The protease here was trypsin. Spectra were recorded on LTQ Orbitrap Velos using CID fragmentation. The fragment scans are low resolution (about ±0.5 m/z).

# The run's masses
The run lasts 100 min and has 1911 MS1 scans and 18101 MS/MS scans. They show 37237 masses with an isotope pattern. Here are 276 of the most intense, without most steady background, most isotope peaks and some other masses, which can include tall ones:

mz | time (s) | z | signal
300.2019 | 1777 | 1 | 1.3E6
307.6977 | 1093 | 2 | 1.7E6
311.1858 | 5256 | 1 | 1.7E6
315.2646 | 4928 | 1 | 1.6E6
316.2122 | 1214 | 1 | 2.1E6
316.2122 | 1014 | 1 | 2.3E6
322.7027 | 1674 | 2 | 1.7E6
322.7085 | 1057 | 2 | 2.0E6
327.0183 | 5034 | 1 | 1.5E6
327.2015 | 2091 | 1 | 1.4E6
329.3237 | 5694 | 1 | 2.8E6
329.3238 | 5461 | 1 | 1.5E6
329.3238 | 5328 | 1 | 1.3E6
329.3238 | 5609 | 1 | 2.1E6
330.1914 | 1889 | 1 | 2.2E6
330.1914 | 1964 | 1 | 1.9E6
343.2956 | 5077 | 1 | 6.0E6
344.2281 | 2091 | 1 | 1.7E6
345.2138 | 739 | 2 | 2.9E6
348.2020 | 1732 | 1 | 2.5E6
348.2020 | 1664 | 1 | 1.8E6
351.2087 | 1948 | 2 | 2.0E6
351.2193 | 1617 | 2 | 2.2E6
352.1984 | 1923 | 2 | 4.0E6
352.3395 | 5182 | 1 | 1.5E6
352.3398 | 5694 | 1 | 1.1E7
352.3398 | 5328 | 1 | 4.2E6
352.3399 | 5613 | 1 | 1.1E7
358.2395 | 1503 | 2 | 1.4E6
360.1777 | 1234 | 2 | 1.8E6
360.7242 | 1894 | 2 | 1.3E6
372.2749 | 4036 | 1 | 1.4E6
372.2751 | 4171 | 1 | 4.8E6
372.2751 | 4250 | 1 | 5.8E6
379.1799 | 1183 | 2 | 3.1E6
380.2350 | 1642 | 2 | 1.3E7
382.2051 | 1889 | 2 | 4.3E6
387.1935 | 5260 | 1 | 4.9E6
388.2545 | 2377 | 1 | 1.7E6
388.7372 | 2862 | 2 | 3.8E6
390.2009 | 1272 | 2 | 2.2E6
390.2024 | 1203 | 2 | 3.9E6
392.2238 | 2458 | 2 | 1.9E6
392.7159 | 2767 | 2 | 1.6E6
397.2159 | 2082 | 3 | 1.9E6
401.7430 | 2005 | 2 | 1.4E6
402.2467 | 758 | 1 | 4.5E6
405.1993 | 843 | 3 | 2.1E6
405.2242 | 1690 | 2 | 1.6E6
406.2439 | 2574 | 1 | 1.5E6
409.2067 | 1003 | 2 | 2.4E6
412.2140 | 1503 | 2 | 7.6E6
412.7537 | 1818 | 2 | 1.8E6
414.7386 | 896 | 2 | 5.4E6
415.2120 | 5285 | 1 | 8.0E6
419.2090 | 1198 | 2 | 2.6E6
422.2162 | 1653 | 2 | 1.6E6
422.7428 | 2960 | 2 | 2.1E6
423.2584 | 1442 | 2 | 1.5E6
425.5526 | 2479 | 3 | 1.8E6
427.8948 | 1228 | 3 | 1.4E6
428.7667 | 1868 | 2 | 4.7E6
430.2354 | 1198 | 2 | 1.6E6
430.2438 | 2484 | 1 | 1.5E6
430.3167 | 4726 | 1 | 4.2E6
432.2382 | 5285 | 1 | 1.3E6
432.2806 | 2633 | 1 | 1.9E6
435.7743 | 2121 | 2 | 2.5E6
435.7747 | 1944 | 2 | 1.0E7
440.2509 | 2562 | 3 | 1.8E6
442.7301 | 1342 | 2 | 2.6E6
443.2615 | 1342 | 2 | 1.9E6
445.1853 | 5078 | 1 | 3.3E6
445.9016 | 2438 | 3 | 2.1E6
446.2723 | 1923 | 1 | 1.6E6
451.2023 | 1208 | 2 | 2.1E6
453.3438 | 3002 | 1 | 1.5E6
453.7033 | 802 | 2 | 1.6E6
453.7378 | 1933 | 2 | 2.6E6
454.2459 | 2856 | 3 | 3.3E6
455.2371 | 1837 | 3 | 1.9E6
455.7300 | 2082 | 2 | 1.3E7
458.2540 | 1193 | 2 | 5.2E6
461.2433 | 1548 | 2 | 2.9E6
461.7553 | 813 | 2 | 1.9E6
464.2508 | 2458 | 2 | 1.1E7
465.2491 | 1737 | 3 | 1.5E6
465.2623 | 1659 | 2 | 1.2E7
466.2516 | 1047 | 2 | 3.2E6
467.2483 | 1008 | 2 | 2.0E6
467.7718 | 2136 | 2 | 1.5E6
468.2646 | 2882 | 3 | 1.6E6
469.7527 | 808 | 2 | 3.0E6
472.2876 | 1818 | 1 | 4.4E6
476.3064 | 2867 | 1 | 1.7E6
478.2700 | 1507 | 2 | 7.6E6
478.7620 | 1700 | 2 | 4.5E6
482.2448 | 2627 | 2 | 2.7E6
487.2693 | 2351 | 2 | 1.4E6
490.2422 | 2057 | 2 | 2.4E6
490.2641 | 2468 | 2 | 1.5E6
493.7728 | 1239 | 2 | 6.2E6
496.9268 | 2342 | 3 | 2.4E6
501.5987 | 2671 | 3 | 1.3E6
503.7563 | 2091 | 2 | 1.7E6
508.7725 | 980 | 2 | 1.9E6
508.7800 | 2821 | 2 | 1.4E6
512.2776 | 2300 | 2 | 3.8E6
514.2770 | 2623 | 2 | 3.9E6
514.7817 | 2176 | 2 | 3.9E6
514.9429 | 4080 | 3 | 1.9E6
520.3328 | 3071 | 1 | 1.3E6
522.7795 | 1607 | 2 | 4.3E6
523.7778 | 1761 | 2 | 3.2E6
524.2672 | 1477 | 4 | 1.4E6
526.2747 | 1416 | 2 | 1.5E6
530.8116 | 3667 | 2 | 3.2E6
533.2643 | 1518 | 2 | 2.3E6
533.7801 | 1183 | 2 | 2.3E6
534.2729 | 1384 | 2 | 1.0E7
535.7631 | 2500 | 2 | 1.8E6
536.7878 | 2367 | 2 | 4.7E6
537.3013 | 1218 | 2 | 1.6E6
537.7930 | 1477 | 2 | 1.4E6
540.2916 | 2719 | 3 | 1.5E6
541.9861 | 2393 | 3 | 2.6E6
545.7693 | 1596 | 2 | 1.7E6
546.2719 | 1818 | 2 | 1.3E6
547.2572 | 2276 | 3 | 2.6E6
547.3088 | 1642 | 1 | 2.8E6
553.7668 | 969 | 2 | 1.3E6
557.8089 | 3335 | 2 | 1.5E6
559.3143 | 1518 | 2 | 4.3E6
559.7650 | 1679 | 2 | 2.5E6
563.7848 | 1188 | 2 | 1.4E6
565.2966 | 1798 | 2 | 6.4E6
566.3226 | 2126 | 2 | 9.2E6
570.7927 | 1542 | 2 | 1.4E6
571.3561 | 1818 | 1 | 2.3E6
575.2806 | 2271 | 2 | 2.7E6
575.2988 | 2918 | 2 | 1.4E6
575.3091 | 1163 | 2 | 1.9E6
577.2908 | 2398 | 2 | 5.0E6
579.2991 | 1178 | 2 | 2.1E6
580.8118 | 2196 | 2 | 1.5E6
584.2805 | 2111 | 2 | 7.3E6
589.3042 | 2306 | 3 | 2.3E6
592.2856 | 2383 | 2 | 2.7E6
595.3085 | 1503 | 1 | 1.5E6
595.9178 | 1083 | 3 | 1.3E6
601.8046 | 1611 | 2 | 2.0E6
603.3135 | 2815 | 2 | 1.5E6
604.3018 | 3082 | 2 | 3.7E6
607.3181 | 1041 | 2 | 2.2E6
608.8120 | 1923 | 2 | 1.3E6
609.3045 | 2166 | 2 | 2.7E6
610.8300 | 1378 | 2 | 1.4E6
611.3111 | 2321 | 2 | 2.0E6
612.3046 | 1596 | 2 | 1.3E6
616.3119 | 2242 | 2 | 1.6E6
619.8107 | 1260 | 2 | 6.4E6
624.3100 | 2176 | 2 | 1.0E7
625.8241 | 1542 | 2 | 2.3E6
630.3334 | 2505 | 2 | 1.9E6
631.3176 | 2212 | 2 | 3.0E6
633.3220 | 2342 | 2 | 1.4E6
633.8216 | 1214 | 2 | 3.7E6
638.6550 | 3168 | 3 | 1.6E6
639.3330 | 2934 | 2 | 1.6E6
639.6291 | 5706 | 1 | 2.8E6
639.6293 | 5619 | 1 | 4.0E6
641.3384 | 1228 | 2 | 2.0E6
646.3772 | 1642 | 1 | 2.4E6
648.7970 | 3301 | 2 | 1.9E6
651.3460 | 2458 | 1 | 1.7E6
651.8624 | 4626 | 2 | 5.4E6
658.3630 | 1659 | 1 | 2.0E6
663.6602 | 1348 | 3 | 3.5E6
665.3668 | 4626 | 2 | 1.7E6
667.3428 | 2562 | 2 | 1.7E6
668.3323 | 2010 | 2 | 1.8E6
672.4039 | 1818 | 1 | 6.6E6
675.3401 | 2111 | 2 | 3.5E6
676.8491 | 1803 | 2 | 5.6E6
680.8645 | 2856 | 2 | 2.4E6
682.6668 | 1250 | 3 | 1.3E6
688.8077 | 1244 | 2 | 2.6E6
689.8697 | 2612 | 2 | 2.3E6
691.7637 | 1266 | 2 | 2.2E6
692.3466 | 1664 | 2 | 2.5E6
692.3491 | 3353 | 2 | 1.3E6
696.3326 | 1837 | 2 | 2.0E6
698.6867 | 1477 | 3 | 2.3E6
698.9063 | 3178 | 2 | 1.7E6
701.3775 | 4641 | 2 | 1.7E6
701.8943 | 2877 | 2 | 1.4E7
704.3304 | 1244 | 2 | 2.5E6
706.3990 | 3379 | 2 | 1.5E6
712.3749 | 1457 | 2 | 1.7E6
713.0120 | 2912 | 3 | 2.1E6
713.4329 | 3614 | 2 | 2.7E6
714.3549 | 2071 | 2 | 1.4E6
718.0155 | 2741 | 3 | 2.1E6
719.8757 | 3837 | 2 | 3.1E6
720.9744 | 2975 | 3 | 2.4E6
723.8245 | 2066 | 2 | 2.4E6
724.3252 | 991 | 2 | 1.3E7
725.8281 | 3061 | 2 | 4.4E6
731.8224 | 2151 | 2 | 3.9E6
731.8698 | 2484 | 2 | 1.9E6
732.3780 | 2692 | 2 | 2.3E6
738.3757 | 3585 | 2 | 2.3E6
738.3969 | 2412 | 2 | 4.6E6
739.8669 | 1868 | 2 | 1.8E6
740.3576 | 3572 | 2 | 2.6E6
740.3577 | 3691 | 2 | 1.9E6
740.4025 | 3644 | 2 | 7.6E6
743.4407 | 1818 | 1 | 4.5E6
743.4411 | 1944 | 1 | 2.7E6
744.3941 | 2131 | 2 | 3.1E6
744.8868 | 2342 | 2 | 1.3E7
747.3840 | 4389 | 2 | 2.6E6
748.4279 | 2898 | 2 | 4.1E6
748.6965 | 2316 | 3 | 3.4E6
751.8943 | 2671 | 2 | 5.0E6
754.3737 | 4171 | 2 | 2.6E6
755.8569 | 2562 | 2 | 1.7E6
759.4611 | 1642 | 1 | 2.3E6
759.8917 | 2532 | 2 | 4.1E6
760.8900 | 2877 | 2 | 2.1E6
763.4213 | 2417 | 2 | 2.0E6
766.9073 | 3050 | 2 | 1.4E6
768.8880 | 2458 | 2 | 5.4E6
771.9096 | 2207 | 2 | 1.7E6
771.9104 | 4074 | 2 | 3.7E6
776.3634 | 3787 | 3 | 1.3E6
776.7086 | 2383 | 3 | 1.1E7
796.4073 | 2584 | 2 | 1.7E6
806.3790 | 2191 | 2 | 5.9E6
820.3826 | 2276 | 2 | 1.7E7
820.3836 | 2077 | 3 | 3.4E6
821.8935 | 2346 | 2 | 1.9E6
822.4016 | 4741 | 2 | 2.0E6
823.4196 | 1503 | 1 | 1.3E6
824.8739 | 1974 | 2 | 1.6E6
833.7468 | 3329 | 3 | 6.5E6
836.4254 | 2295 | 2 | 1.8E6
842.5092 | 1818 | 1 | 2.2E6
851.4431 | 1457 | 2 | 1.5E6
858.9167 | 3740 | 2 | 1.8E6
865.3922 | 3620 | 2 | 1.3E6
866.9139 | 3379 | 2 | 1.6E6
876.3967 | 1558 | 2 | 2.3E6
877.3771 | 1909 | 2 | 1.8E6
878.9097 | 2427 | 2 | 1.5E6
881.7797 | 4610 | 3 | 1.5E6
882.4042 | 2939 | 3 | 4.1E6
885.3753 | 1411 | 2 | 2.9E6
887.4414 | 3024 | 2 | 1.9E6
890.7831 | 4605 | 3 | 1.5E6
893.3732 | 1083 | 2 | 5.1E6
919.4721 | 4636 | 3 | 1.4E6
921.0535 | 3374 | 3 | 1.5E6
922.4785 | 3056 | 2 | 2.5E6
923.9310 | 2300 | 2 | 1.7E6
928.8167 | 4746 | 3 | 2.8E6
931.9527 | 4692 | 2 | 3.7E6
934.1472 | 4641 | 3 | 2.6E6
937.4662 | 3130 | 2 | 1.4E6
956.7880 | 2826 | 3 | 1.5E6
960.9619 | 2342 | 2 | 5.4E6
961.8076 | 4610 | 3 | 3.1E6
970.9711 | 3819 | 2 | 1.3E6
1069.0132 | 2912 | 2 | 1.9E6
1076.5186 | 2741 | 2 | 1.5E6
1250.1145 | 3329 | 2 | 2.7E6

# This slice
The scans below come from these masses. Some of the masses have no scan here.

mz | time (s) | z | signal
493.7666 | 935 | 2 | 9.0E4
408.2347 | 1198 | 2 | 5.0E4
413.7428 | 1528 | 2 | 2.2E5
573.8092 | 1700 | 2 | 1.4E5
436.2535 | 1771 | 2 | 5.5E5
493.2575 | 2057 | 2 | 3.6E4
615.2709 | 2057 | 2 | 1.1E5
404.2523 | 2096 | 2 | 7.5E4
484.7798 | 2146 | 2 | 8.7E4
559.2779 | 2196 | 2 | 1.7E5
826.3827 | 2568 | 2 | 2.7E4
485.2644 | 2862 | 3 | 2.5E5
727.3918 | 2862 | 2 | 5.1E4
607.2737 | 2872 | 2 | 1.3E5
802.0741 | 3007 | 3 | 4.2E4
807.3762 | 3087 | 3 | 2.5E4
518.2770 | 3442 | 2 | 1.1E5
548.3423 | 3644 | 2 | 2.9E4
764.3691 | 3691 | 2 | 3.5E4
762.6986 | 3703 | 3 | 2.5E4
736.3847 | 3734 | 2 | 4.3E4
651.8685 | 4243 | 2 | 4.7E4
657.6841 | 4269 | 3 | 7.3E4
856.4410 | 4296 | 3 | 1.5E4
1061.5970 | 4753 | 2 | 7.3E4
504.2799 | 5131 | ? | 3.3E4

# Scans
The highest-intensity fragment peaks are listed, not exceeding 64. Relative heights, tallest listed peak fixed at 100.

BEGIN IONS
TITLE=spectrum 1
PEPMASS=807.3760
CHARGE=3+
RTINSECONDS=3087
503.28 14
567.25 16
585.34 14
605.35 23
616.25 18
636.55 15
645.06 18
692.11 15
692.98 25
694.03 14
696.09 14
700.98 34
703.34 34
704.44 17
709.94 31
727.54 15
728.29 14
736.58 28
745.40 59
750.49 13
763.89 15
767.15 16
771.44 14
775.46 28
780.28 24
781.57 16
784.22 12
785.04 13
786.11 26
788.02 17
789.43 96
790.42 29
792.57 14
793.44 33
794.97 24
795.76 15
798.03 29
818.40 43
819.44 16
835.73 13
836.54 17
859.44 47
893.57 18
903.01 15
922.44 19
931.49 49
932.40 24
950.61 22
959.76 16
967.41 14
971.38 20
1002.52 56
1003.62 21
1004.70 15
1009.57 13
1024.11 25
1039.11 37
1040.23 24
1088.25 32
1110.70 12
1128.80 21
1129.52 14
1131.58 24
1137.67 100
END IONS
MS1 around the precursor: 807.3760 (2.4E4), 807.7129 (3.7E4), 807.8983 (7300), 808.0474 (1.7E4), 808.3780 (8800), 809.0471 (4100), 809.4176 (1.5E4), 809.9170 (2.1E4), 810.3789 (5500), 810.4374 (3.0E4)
Likeliest peptide: AENNENKNDM[+15.9949]LEALDSIEQVK
Match confidence: 99%
Annotation: 503.28 y4, 616.25 y5, 700.98 b12-H2O^2, 703.34 y6, 704.44 y6 13C, 709.94 b12^2, 745.40 b13^2, 818.40 y7, 819.44 y7 13C, 859.44 b15^2, 903.01 b16^2, 931.49 y8, 932.40 y8 13C, 1002.52 y9, 1003.62 y9 13C, 1024.11 b18^2, 1088.25 b19^2, 1110.70 y19^2, 1131.58 y10, 1137.67 b20^2

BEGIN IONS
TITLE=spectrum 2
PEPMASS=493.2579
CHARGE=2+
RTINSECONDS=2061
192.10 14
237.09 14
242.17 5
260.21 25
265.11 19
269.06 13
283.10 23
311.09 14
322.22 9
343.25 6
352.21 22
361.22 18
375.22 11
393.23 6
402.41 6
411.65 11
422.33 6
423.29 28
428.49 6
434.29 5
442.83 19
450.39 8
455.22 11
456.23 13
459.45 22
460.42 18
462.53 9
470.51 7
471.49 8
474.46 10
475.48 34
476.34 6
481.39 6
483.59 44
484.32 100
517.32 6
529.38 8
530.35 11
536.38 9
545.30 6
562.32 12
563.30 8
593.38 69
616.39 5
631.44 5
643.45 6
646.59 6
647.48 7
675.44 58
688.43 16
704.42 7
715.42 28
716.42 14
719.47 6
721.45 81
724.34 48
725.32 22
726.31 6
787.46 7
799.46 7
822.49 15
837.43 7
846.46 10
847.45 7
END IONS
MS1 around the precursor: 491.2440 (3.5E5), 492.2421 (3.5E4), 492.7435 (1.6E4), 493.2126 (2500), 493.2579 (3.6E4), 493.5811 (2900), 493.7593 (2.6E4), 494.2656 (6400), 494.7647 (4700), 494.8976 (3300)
Likeliest peptide: YTQGLTFR
Match confidence: 90%
Annotation: 237.09 a2, 265.11 b2, 322.22 y2, 361.22 y6^2, 375.22 b3-H2O, 393.23 b3, 423.29 y3, 484.32 precursor-H2O^2, 536.38 y4, 545.30 b5-H2O, 563.30 b5, 593.38 y5, 704.42 y6-NH3, 721.45 y6, 822.49 y7

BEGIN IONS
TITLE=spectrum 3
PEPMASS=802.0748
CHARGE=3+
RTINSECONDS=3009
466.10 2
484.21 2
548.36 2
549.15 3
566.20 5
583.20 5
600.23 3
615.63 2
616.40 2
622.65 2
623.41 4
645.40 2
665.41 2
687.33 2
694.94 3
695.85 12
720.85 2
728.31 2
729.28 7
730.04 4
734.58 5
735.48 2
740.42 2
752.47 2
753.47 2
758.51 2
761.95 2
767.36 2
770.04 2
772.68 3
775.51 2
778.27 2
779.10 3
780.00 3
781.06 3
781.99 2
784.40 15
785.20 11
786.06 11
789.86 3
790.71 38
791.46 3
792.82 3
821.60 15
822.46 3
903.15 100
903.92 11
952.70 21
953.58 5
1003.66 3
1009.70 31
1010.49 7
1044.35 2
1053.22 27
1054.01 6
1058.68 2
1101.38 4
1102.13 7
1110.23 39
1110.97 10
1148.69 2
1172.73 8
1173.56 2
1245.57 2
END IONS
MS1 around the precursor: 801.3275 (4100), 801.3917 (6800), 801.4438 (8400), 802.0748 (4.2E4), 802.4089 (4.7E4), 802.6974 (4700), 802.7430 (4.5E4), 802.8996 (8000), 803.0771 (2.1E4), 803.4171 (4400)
Likeliest peptide: ANNSNVYAIQVNLDKDNLEAAK
Match confidence: 99%
Annotation: 484.21 b5-NH3, 583.20 b6-NH3, 600.23 b6, 665.41 y12^2, 821.60 y15^2, 903.15 y16^2, 952.70 y17^2, 1003.66 y9, 1009.70 y18^2, 1053.22 y19^2, 1110.23 y20^2

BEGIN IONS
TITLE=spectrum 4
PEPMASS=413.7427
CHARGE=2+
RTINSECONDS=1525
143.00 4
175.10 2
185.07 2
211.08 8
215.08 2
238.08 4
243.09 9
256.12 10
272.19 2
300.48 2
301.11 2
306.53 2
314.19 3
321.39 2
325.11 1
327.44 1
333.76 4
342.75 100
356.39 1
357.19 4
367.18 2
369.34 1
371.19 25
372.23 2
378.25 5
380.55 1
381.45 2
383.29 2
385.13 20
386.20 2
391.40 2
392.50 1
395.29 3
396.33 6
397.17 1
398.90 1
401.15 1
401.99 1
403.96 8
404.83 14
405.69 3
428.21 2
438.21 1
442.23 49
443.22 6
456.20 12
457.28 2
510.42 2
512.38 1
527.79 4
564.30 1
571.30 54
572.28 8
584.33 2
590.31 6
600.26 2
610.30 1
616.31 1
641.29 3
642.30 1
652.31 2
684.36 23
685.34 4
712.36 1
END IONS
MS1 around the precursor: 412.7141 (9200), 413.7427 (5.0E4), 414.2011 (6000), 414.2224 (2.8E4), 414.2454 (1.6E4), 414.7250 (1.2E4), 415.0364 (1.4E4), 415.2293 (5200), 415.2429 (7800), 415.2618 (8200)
Likeliest peptide: AALEAPVR
Match confidence: 95%
Annotation: 143.00 b2, 238.08 b3-H2O, 256.12 b3, 342.75 y6^2, 357.19 a4, 371.19 y3, 372.23 y3 13C, 378.25 y7^2, 385.13 b4, 386.20 b4 13C, 404.83 precursor-H2O^2, 442.23 y4, 443.22 y4 13C, 456.20 b5, 457.28 b5 13C, 571.30 y5, 572.28 y5 13C, 684.36 y6, 685.34 y6 13C

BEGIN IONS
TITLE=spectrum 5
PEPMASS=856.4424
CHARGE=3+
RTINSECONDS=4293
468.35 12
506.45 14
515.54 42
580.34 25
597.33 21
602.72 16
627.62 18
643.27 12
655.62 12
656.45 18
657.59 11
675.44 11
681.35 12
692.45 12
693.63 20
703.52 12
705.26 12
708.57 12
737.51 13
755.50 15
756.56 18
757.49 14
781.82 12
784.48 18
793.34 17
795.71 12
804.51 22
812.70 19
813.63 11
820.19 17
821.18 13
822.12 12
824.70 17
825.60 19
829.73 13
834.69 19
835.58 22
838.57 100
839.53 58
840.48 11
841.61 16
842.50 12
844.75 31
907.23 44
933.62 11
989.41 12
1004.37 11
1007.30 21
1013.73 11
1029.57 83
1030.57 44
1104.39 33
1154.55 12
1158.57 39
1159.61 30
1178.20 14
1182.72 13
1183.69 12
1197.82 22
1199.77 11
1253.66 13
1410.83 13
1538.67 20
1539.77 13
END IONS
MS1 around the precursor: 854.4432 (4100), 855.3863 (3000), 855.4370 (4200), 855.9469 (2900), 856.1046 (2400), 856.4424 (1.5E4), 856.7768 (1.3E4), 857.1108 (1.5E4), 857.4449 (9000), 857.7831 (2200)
Likeliest peptide: VLDGAVTVLDAQAGVEPQTENVWR
Match confidence: 99%
Annotation: 515.54 y8^2, 627.62 b13^2, 656.45 b7, 693.63 y12^2, 703.52 y5, 737.51 b8-H2O, 755.50 b8, 804.51 y6, 841.61 y15-H2O^2, 907.23 y16^2, 1007.30 y18^2, 1029.57 y8, 1030.57 y8 13C, 1104.39 b22^2, 1158.57 y9, 1159.61 y9 13C, 1178.20 y22^2, 1182.72 b12, 1183.69 b12 13C, 1253.66 b13

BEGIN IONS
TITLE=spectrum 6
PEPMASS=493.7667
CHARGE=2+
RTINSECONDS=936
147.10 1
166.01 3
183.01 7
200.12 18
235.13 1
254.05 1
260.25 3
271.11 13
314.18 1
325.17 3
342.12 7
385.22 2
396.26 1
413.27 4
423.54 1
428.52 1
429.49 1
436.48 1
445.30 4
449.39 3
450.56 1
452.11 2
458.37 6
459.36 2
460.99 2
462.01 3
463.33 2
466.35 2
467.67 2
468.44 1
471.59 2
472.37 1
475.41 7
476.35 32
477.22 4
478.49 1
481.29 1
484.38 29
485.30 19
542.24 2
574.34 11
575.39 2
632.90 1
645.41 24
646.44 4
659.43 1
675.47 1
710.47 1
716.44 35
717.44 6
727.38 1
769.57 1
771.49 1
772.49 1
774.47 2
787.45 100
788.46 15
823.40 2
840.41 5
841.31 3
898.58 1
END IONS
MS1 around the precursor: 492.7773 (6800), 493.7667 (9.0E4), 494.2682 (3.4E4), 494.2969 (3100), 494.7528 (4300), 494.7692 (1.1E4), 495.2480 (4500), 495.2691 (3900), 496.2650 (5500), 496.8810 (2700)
Likeliest peptide: AQAAAENAIK
Match confidence: 99%
Annotation: 183.01 b2-NH3, 200.12 b2, 260.25 y2, 271.11 b3, 325.17 b4-NH3, 342.12 b4, 413.27 b5, 445.30 y4, 449.39 y9-H2O^2, 458.37 y9^2, 542.24 b6, 574.34 y5, 575.39 y5 13C, 645.41 y6, 646.44 y6 13C, 716.44 y7, 717.44 y7 13C, 787.45 y8, 788.46 y8 13C, 823.40 b9-NH3, 840.41 b9, 841.31 b9 13C

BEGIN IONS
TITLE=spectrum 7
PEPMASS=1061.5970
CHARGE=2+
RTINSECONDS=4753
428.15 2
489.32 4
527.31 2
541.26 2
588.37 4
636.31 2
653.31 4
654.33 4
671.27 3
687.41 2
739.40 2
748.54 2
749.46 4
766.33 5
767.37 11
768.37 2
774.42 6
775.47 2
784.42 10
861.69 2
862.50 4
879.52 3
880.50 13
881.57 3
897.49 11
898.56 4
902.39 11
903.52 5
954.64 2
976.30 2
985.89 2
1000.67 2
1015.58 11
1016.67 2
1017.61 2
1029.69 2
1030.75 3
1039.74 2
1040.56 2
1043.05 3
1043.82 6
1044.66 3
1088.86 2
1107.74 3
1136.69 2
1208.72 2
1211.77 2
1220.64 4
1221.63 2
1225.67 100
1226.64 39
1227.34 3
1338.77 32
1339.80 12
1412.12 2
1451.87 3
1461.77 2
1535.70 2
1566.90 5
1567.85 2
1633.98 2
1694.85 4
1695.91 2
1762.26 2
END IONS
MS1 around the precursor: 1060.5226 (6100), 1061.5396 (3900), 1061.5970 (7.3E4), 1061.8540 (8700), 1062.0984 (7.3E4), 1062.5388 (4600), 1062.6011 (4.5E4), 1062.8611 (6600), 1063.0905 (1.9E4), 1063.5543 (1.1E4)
Likeliest peptide: ISNIQDILPLLQSVVQEGR
Match confidence: 99%
Annotation: 428.15 b4, 489.32 y4, 588.37 y5, 653.31 b6-H2O, 654.33 b6-NH3, 671.27 b6, 687.41 y6, 766.33 b7-H2O, 767.37 b7-NH3, 768.37 b7-NH3 13C, 774.42 y7, 775.47 y7 13C, 784.42 b7, 879.52 b8-H2O, 880.50 b8-NH3, 881.57 b8-NH3 13C, 897.49 b8, 898.56 b8 13C, 902.39 y8, 903.52 y8 13C, 1015.58 y9, 1016.67 y9 13C, 1107.74 b10, 1220.64 b11, 1221.63 b11 13C, 1225.67 y11, 1226.64 y11 13C, 1338.77 y12, 1339.80 y12 13C, 1451.87 y13, 1566.90 y14, 1567.85 y14 13C, 1633.98 b15, 1694.85 y15, 1695.91 y15 13C

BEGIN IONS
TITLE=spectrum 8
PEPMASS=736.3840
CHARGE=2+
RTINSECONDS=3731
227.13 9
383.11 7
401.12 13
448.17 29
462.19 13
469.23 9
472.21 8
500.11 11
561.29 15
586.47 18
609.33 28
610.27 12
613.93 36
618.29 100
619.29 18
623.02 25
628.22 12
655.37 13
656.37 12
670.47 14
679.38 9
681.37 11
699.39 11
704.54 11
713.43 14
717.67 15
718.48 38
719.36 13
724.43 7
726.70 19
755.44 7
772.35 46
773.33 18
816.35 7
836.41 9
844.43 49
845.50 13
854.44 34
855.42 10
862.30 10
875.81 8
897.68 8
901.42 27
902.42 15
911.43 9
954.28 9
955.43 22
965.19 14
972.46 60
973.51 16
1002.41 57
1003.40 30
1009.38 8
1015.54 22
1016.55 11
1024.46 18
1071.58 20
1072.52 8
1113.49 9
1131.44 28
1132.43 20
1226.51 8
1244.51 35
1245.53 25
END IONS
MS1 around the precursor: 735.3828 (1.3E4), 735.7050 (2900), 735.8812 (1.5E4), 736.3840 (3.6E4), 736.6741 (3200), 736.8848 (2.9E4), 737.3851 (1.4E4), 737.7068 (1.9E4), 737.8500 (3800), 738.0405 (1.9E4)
Likeliest peptide: VGDEVQLLGLGEDK
Match confidence: 90%
Annotation: 383.11 b4-H2O, 401.12 b4, 448.17 y4, 472.21 a5, 500.11 b5, 561.29 y5, 618.29 y6, 619.29 y6 13C, 628.22 b6, 724.43 b7-NH3, 836.41 b8-H2O, 844.43 y8, 845.50 y8 13C, 854.44 b8, 855.42 b8 13C, 911.43 b9, 955.43 y9-NH3, 972.46 y9, 973.51 y9 13C, 1024.46 b10, 1071.58 y10, 1072.52 y10 13C

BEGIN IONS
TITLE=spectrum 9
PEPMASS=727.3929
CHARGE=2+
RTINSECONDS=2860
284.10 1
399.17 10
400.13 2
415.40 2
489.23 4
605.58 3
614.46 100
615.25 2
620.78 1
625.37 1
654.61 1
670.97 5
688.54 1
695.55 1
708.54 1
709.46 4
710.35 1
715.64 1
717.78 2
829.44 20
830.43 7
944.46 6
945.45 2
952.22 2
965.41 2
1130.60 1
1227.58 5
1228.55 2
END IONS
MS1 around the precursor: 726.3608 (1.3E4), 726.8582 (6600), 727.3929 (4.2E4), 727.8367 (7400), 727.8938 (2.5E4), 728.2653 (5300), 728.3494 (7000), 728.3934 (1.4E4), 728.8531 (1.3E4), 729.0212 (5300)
Likeliest peptide: ILPWDPKDVNTR
Match confidence: 95%
Annotation: 489.23 y4, 614.46 y10^2, 670.97 y11^2, 829.44 y7, 830.43 y7 13C, 944.46 y8, 945.45 y8 13C, 1227.58 y10, 1228.55 y10 13C

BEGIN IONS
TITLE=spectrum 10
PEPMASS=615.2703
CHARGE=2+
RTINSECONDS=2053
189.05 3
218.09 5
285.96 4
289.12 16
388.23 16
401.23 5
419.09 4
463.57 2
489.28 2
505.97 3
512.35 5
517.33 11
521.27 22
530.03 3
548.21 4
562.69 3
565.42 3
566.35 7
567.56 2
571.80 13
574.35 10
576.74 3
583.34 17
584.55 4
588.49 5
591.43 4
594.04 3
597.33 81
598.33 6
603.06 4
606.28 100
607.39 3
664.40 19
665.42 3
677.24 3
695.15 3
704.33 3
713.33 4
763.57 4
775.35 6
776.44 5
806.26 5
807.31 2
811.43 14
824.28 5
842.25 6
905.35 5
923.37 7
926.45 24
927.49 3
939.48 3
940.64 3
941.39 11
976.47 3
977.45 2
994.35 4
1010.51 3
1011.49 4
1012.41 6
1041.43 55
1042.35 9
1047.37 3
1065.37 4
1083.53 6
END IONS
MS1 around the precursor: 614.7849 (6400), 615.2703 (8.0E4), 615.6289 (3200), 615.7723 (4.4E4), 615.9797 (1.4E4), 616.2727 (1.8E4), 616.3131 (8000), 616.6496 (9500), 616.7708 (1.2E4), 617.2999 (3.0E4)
Likeliest peptide: STDDM[+15.9949]FEVAAK
Match confidence: 99%
Annotation: 189.05 b2, 218.09 y2, 289.12 y3, 388.23 y4, 401.23 b4-H2O, 419.09 b4, 517.33 y5, 521.27 y9^2, 548.21 b5-H2O, 571.80 y10^2, 606.28 precursor-H2O^2, 664.40 y6, 665.42 y6 13C, 713.33 b6, 811.43 y7, 824.28 b7-H2O, 842.25 b7, 923.37 b8-H2O, 926.45 y8, 927.49 y8 13C, 941.39 b8, 994.35 b9-H2O, 1012.41 b9, 1041.43 y9, 1042.35 y9 13C, 1065.37 b10-H2O, 1083.53 b10

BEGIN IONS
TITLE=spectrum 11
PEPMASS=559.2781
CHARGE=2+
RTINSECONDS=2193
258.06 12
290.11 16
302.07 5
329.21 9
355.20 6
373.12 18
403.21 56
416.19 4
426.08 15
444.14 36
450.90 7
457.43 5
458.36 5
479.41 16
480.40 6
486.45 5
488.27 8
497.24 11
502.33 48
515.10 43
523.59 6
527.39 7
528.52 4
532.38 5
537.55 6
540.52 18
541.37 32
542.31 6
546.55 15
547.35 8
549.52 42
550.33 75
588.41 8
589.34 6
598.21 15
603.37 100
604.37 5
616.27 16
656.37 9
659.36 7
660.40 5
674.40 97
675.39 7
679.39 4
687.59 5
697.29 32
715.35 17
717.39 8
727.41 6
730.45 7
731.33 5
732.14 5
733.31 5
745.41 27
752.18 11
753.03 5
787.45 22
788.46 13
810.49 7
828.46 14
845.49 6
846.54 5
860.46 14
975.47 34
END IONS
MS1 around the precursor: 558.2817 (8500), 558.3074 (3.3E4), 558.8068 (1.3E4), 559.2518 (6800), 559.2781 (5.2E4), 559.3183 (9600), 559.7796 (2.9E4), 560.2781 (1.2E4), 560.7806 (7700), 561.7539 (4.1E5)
Likeliest peptide: AADDAATVLDR
Match confidence: 99%
Annotation: 258.06 b3, 290.11 y2, 355.20 b4-H2O, 373.12 b4, 403.21 y3, 416.19 a5, 426.08 b5-H2O, 444.14 b5, 479.41 y9-H2O^2, 488.27 y9^2, 497.24 b6-H2O, 502.33 y4, 515.10 b6, 550.33 precursor-H2O^2, 598.21 b7-H2O, 603.37 y5, 604.37 y5 13C, 616.27 b7, 656.37 y6-H2O, 674.40 y6, 675.39 y6 13C, 697.29 b8-H2O, 715.35 b8, 727.41 y7-H2O, 745.41 y7, 810.49 b9-H2O, 828.46 b9, 860.46 y8, 975.47 y9

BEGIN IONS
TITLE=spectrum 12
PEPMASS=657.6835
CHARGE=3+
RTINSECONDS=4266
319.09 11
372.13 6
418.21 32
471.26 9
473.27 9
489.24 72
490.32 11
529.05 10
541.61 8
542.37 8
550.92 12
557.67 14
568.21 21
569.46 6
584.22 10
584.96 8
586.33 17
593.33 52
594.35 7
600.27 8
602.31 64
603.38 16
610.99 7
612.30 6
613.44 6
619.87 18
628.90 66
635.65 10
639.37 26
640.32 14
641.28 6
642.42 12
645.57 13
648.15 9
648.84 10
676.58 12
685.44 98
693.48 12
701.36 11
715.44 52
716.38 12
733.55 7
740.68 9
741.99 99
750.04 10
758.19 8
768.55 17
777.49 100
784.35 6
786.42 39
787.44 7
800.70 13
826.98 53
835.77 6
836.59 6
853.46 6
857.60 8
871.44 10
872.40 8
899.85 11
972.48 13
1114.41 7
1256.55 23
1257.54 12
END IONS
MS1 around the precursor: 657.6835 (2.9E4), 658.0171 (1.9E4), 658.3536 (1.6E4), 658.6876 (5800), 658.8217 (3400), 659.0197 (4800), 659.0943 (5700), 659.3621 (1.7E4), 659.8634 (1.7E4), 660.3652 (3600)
Likeliest peptide: unknown

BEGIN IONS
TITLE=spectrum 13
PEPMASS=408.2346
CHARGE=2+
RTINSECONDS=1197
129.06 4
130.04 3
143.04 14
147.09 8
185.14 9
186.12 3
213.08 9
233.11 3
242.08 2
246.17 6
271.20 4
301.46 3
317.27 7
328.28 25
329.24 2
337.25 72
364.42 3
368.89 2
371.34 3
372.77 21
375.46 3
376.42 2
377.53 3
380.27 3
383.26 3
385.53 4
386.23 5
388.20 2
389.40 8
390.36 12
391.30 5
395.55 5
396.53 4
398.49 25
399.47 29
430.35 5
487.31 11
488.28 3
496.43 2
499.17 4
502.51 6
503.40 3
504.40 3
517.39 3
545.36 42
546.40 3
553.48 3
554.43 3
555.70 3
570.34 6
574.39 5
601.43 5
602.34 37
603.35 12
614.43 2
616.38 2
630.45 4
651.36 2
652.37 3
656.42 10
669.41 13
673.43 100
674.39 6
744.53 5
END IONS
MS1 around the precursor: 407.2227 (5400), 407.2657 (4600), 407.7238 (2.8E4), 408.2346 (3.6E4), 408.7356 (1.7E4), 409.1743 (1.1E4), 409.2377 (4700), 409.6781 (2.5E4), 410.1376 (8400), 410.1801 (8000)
Likeliest peptide: AAQDLAVK
Match confidence: 99%
Annotation: 143.04 b2, 147.09 y1, 246.17 y2, 271.20 b3, 317.27 y3, 328.28 y6-H2O^2, 337.25 y6^2, 372.77 y7^2, 386.23 b4, 399.47 precursor-H2O^2, 430.35 y4, 545.36 y5, 546.40 y5 13C, 570.34 b6, 651.36 b7-H2O, 652.37 b7-NH3, 656.42 y6-NH3, 669.41 b7, 673.43 y6, 674.39 y6 13C, 744.53 y7

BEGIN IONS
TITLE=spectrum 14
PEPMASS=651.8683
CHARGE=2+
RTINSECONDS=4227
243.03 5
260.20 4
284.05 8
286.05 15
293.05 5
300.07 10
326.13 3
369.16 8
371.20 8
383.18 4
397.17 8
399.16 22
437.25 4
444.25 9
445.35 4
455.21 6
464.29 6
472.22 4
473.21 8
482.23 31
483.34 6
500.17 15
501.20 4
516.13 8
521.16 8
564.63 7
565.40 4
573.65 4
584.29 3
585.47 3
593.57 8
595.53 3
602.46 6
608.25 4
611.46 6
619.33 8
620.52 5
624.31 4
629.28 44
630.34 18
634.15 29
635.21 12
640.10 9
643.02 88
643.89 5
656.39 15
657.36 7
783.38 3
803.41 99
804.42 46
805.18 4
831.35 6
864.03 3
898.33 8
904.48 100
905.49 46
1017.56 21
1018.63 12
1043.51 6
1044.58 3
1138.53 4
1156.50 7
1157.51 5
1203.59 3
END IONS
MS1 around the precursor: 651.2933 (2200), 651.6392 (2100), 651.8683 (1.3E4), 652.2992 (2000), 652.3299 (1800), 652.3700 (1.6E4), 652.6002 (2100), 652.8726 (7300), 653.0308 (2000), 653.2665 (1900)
Likeliest peptide: VGELTFPDALLK
Match confidence: 99%
Annotation: 243.03 y2-NH3, 260.20 y2, 286.05 b3, 371.20 a4, 399.16 b4, 444.25 y4, 445.35 y4 13C, 472.22 a5, 482.23 b5-H2O, 483.34 b5-H2O 13C, 500.17 b5, 501.20 b5 13C, 619.33 a6, 629.28 b6-H2O, 630.34 b6-H2O 13C, 643.02 precursor-H2O^2, 656.39 y6, 657.36 y6 13C, 803.41 y7, 804.42 y7 13C, 831.35 a8, 904.48 y8, 905.49 y8 13C, 1017.56 y9, 1018.63 y9 13C, 1043.51 b10, 1044.58 b10 13C, 1138.53 b11-H2O, 1156.50 b11, 1157.51 b11 13C, 1203.59 y11

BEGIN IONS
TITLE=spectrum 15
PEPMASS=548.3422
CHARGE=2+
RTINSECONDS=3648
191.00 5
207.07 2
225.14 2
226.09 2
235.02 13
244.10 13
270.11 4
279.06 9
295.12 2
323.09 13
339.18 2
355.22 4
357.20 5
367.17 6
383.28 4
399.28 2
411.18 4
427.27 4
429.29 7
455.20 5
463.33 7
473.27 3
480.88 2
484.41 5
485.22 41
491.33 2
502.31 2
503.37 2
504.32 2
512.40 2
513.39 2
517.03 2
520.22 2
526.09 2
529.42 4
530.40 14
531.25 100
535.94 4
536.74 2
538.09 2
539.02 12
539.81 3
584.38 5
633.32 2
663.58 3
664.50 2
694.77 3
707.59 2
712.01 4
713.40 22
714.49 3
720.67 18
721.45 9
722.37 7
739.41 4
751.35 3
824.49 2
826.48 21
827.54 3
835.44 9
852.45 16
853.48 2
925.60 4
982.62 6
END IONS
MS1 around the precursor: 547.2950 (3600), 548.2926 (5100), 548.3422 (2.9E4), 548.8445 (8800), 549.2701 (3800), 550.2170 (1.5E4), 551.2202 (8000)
Likeliest peptide: IGVIENLIPK
Match confidence: 99%
Annotation: 244.10 y2, 270.11 b3, 355.22 a4, 357.20 y3, 383.28 b4, 463.33 y8^2, 512.40 b5, 584.38 y5, 713.40 y6, 714.49 y6 13C, 739.41 b7, 826.48 y7, 827.54 y7 13C, 835.44 b8-NH3, 852.45 b8, 853.48 b8 13C, 925.60 y8, 982.62 y9

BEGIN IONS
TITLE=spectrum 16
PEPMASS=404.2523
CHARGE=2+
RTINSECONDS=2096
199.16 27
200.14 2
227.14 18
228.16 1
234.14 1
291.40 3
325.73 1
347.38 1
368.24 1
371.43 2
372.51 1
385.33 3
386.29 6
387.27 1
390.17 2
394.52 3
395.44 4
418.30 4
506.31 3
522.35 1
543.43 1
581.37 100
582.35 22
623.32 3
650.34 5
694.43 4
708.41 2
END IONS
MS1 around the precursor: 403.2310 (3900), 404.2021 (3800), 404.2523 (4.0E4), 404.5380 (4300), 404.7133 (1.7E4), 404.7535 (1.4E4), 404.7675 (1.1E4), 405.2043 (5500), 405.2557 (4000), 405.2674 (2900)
Likeliest peptide: LIYASLK
Match confidence: 70%
Alternative assignments: another sequence or form, 30%
Annotation: 199.16 a2, 227.14 b2, 291.40 y5^2, 395.44 precursor-H2O^2, 418.30 y4, 581.37 y5, 582.35 y5 13C, 694.43 y6

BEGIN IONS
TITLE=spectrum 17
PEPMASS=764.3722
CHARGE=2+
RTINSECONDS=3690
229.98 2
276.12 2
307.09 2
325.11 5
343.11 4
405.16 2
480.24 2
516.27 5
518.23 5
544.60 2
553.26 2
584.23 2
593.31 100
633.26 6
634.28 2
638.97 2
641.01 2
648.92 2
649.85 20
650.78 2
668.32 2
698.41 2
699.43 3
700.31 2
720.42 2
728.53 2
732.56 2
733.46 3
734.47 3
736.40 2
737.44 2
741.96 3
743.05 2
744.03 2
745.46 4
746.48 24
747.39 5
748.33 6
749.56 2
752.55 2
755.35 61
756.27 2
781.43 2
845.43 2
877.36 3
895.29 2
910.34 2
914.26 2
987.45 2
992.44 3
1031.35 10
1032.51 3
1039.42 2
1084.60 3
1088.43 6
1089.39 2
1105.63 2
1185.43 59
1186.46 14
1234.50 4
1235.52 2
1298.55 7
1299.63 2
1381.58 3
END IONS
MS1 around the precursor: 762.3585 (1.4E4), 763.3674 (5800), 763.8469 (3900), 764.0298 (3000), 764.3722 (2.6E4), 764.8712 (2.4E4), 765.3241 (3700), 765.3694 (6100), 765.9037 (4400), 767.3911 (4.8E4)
Likeliest peptide: QTLPGPWDDIEEK
Match confidence: 99%
Annotation: 276.12 y2, 325.11 b3-H2O, 343.11 b3, 405.16 y3, 516.27 y8^2, 518.23 y4, 584.23 y10-H2O^2, 593.31 y10^2, 633.26 y5, 634.28 y5 13C, 649.85 y11^2, 748.33 y6, 755.35 precursor-H2O^2, 877.36 b8-H2O, 992.44 b9-H2O, 1031.35 y8, 1032.51 y8 13C, 1088.43 y9, 1089.39 y9 13C, 1185.43 y10, 1186.46 y10 13C, 1234.50 b11-H2O, 1298.55 y11, 1299.63 y11 13C

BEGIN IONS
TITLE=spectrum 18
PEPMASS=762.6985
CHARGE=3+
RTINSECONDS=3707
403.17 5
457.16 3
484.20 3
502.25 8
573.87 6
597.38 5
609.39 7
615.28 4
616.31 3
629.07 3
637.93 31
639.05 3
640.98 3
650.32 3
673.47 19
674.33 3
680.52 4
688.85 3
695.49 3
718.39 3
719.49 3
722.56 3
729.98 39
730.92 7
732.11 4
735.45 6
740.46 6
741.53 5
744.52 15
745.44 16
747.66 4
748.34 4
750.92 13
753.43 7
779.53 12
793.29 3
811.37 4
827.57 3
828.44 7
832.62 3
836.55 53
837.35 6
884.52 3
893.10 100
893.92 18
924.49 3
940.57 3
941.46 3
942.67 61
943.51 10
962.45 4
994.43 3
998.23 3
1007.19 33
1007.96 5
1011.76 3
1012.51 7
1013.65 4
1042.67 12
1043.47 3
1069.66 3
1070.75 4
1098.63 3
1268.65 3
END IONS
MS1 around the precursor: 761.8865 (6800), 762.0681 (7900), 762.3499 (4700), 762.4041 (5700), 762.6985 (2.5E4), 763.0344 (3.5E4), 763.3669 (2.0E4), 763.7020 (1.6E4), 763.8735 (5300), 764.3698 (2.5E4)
Likeliest peptide: DSAEVLNVIAGADEHDSTVSTR
Match confidence: 99%
Annotation: 403.17 b4, 484.20 b5-H2O, 502.25 b5, 597.38 b6-H2O, 609.39 y11^2, 615.28 b6, 637.93 y12^2, 650.32 y6, 673.47 y13^2, 729.98 y14^2, 779.53 y15^2, 811.37 b8-NH3, 828.44 b8, 836.55 y16^2, 893.10 y17^2, 924.49 b9-NH3, 941.46 b9, 942.67 y18^2, 962.45 b19^2, 1007.19 y19^2, 1012.51 b10, 1013.65 b10 13C, 1042.67 y20^2, 1069.66 b11

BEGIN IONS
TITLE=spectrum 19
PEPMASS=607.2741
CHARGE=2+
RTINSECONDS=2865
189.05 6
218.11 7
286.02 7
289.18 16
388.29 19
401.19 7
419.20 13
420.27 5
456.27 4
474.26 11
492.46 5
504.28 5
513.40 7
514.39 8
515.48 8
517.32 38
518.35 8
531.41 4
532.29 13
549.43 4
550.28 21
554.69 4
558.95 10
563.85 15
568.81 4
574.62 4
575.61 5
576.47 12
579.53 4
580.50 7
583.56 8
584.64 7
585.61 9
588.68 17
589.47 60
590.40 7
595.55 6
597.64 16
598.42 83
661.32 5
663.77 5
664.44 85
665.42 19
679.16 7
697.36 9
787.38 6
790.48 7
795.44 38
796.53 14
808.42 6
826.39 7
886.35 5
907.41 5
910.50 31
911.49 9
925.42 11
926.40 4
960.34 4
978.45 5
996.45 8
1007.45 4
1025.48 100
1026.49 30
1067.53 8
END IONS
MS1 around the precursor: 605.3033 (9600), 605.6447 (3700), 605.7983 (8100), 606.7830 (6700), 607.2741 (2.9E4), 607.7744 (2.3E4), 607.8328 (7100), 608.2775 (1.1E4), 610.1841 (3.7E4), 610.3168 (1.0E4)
Against scan 10, the neutral mass is about 15.99 Da lighter. Shared peaks include that scan's b2, b4, y2, y3, y4, y5 and y6. Moved by the same mass: that scan's b6 to 697.36, b7 to 826.39, b8 to 925.42, b9 to 996.45, b10 to 1067.53.
Likeliest peptide: STDDMFEVAAK
Match confidence: 99%
Annotation: 189.05 b2, 218.11 y2, 289.18 y3, 388.29 y4, 401.19 b4-H2O, 419.20 b4, 513.40 y9^2, 517.32 y5, 518.35 y5 13C, 532.29 b5-H2O, 550.28 b5, 563.85 y10^2, 598.42 precursor-H2O^2, 664.44 y6, 665.42 y6 13C, 697.36 b6, 795.44 y7, 796.53 y7 13C, 808.42 b7-H2O, 826.39 b7, 907.41 b8-H2O, 910.50 y8, 911.49 y8 13C, 925.42 b8, 926.40 b8 13C, 978.45 b9-H2O, 996.45 b9, 1007.45 y9-H2O, 1025.48 y9, 1026.49 y9 13C, 1067.53 b10

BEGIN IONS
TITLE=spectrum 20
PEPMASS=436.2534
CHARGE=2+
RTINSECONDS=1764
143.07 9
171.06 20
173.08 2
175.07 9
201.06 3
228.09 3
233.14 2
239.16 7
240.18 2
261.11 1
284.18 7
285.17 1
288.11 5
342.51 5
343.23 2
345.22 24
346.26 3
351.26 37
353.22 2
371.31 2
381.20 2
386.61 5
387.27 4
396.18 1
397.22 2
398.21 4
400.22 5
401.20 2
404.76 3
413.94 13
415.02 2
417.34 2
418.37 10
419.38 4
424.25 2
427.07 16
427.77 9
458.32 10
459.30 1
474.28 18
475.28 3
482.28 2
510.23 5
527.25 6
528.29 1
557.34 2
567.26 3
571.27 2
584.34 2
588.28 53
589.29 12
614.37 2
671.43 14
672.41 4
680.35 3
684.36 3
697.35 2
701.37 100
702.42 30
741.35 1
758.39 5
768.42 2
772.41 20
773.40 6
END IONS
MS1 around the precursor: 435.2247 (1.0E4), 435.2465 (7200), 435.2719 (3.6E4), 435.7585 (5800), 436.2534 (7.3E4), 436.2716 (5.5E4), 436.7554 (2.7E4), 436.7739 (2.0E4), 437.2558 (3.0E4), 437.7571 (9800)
Likeliest peptide: VALNEGLR
Match confidence: 99%
Annotation: 143.07 a2, 171.06 b2, 175.07 y1, 284.18 b3, 288.11 y2, 345.22 y3, 351.26 y6^2, 381.20 b4-NH3, 398.21 b4, 427.07 precursor-H2O^2, 474.28 y4, 475.28 y4 13C, 510.23 b5-NH3, 527.25 b5, 528.29 b5 13C, 567.26 b6-NH3, 588.28 y5, 589.29 y5 13C, 680.35 b7-NH3, 684.36 y6-NH3, 701.37 y6, 702.42 y6 13C, 772.41 y7, 773.40 y7 13C

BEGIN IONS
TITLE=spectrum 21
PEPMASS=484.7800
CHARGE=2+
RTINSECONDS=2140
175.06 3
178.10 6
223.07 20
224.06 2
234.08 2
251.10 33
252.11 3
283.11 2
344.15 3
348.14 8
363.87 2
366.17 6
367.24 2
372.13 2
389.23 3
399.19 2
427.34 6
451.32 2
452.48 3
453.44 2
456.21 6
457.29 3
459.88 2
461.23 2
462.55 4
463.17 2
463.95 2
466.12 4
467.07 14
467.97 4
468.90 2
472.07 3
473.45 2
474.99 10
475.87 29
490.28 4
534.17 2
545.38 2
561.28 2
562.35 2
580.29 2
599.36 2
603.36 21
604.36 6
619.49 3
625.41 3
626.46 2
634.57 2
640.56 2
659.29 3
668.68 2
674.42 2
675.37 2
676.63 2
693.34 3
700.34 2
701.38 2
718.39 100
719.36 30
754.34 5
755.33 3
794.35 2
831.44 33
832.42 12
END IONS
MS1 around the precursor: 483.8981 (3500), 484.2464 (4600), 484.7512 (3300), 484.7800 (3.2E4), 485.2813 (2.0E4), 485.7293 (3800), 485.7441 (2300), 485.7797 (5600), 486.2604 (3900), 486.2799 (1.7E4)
Likeliest peptide: HLN[+0.9840]ITLTR
Match confidence: 99%
Annotation: 175.06 y1, 223.07 a2, 251.10 b2, 348.14 b3-H2O, 366.17 b3, 367.24 b3 13C, 389.23 y3, 475.87 precursor-H2O^2, 490.28 y4, 562.35 b5-H2O, 580.29 b5, 603.36 y5, 604.36 y5 13C, 693.34 b6, 718.39 y6, 719.36 y6 13C, 831.44 y7, 832.42 y7 13C

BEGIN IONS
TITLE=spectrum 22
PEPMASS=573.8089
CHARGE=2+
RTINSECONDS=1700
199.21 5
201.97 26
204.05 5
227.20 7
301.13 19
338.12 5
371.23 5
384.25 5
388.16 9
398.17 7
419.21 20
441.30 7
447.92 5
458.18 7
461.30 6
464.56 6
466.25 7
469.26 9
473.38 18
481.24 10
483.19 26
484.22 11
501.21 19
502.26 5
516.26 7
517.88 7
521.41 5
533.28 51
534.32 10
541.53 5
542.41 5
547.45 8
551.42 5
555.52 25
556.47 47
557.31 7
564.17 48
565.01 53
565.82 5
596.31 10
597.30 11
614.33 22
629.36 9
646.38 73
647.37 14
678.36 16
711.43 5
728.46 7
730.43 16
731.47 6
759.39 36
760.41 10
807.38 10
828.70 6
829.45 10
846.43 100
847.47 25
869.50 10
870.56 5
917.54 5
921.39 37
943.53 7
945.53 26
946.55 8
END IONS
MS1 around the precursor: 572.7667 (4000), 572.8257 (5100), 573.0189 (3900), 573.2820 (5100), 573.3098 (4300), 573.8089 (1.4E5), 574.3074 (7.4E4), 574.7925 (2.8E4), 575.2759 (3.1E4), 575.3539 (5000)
Likeliest peptide: SNVSLLNSQGK
Match confidence: 99%
Annotation: 201.97 b2, 204.05 y2, 301.13 b3, 388.16 b4, 419.21 y4, 473.38 y9^2, 483.19 b5-H2O, 501.21 b5, 502.26 b5 13C, 516.26 y5-NH3, 533.28 y5, 534.32 y5 13C, 565.01 precursor-H2O^2, 596.31 b6-H2O, 597.30 b6-NH3, 614.33 b6, 629.36 y6-NH3, 646.38 y6, 647.37 y6 13C, 711.43 b7-NH3, 728.46 b7, 759.39 y7, 760.41 y7 13C, 829.45 y8-NH3, 846.43 y8, 847.47 y8 13C, 943.53 b9, 945.53 y9, 946.55 y9 13C

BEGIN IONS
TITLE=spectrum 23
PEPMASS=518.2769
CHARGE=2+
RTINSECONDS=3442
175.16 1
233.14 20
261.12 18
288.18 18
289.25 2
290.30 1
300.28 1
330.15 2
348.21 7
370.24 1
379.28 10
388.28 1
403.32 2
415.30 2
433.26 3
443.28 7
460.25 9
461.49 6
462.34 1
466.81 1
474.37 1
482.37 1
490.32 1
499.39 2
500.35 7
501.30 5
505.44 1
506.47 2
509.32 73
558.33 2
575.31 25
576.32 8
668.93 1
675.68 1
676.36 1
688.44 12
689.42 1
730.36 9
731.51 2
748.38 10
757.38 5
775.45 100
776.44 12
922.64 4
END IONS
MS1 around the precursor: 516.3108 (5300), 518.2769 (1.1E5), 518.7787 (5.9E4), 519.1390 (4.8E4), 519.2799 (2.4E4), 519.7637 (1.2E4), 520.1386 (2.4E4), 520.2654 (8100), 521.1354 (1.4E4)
Likeliest peptide: LFSLDGDIR
Match confidence: 99%
Annotation: 175.16 y1, 233.14 a2, 261.12 b2, 288.18 y2, 330.15 b3-H2O, 348.21 b3, 379.28 y7-H2O^2, 433.26 a4, 460.25 y4, 509.32 precursor-H2O^2, 575.31 y5, 688.44 y6, 689.42 y6 13C, 730.36 b7-H2O, 731.51 b7-H2O 13C, 748.38 b7, 757.38 y7-H2O, 775.45 y7, 776.44 y7 13C, 922.64 y8

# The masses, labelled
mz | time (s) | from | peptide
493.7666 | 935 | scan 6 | AQAAAENAIK
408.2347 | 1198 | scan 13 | AAQDLAVK
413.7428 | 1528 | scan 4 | AALEAPVR
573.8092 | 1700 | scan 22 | SNVSLLNSQGK
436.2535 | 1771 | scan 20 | VALNEGLR
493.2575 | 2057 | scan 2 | YTQGLTFR
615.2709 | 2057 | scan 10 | STDDM[+15.9949]FEVAAK
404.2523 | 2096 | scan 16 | LIYASLK (uncertain)
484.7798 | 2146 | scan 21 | HLN[+0.9840]ITLTR
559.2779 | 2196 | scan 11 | AADDAATVLDR
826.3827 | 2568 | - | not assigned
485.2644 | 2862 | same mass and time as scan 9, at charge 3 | ILPWDPKDVNTR
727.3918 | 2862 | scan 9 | ILPWDPKDVNTR
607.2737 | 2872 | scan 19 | STDDMFEVAAK
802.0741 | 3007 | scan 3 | ANNSNVYAIQVNLDKDNLEAAK
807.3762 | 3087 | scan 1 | AENNENKNDM[+15.9949]LEALDSIEQVK
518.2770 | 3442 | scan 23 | LFSLDGDIR
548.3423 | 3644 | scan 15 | IGVIENLIPK
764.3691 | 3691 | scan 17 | QTLPGPWDDIEEK
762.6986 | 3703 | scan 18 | DSAEVLNVIAGADEHDSTVSTR
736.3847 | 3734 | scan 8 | VGDEVQLLGLGEDK
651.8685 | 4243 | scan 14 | VGELTFPDALLK
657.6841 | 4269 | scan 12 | not assigned
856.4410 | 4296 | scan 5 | VLDGAVTVLDAQAGVEPQTENVWR
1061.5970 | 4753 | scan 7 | ISNIQDILPLLQSVVQEGR
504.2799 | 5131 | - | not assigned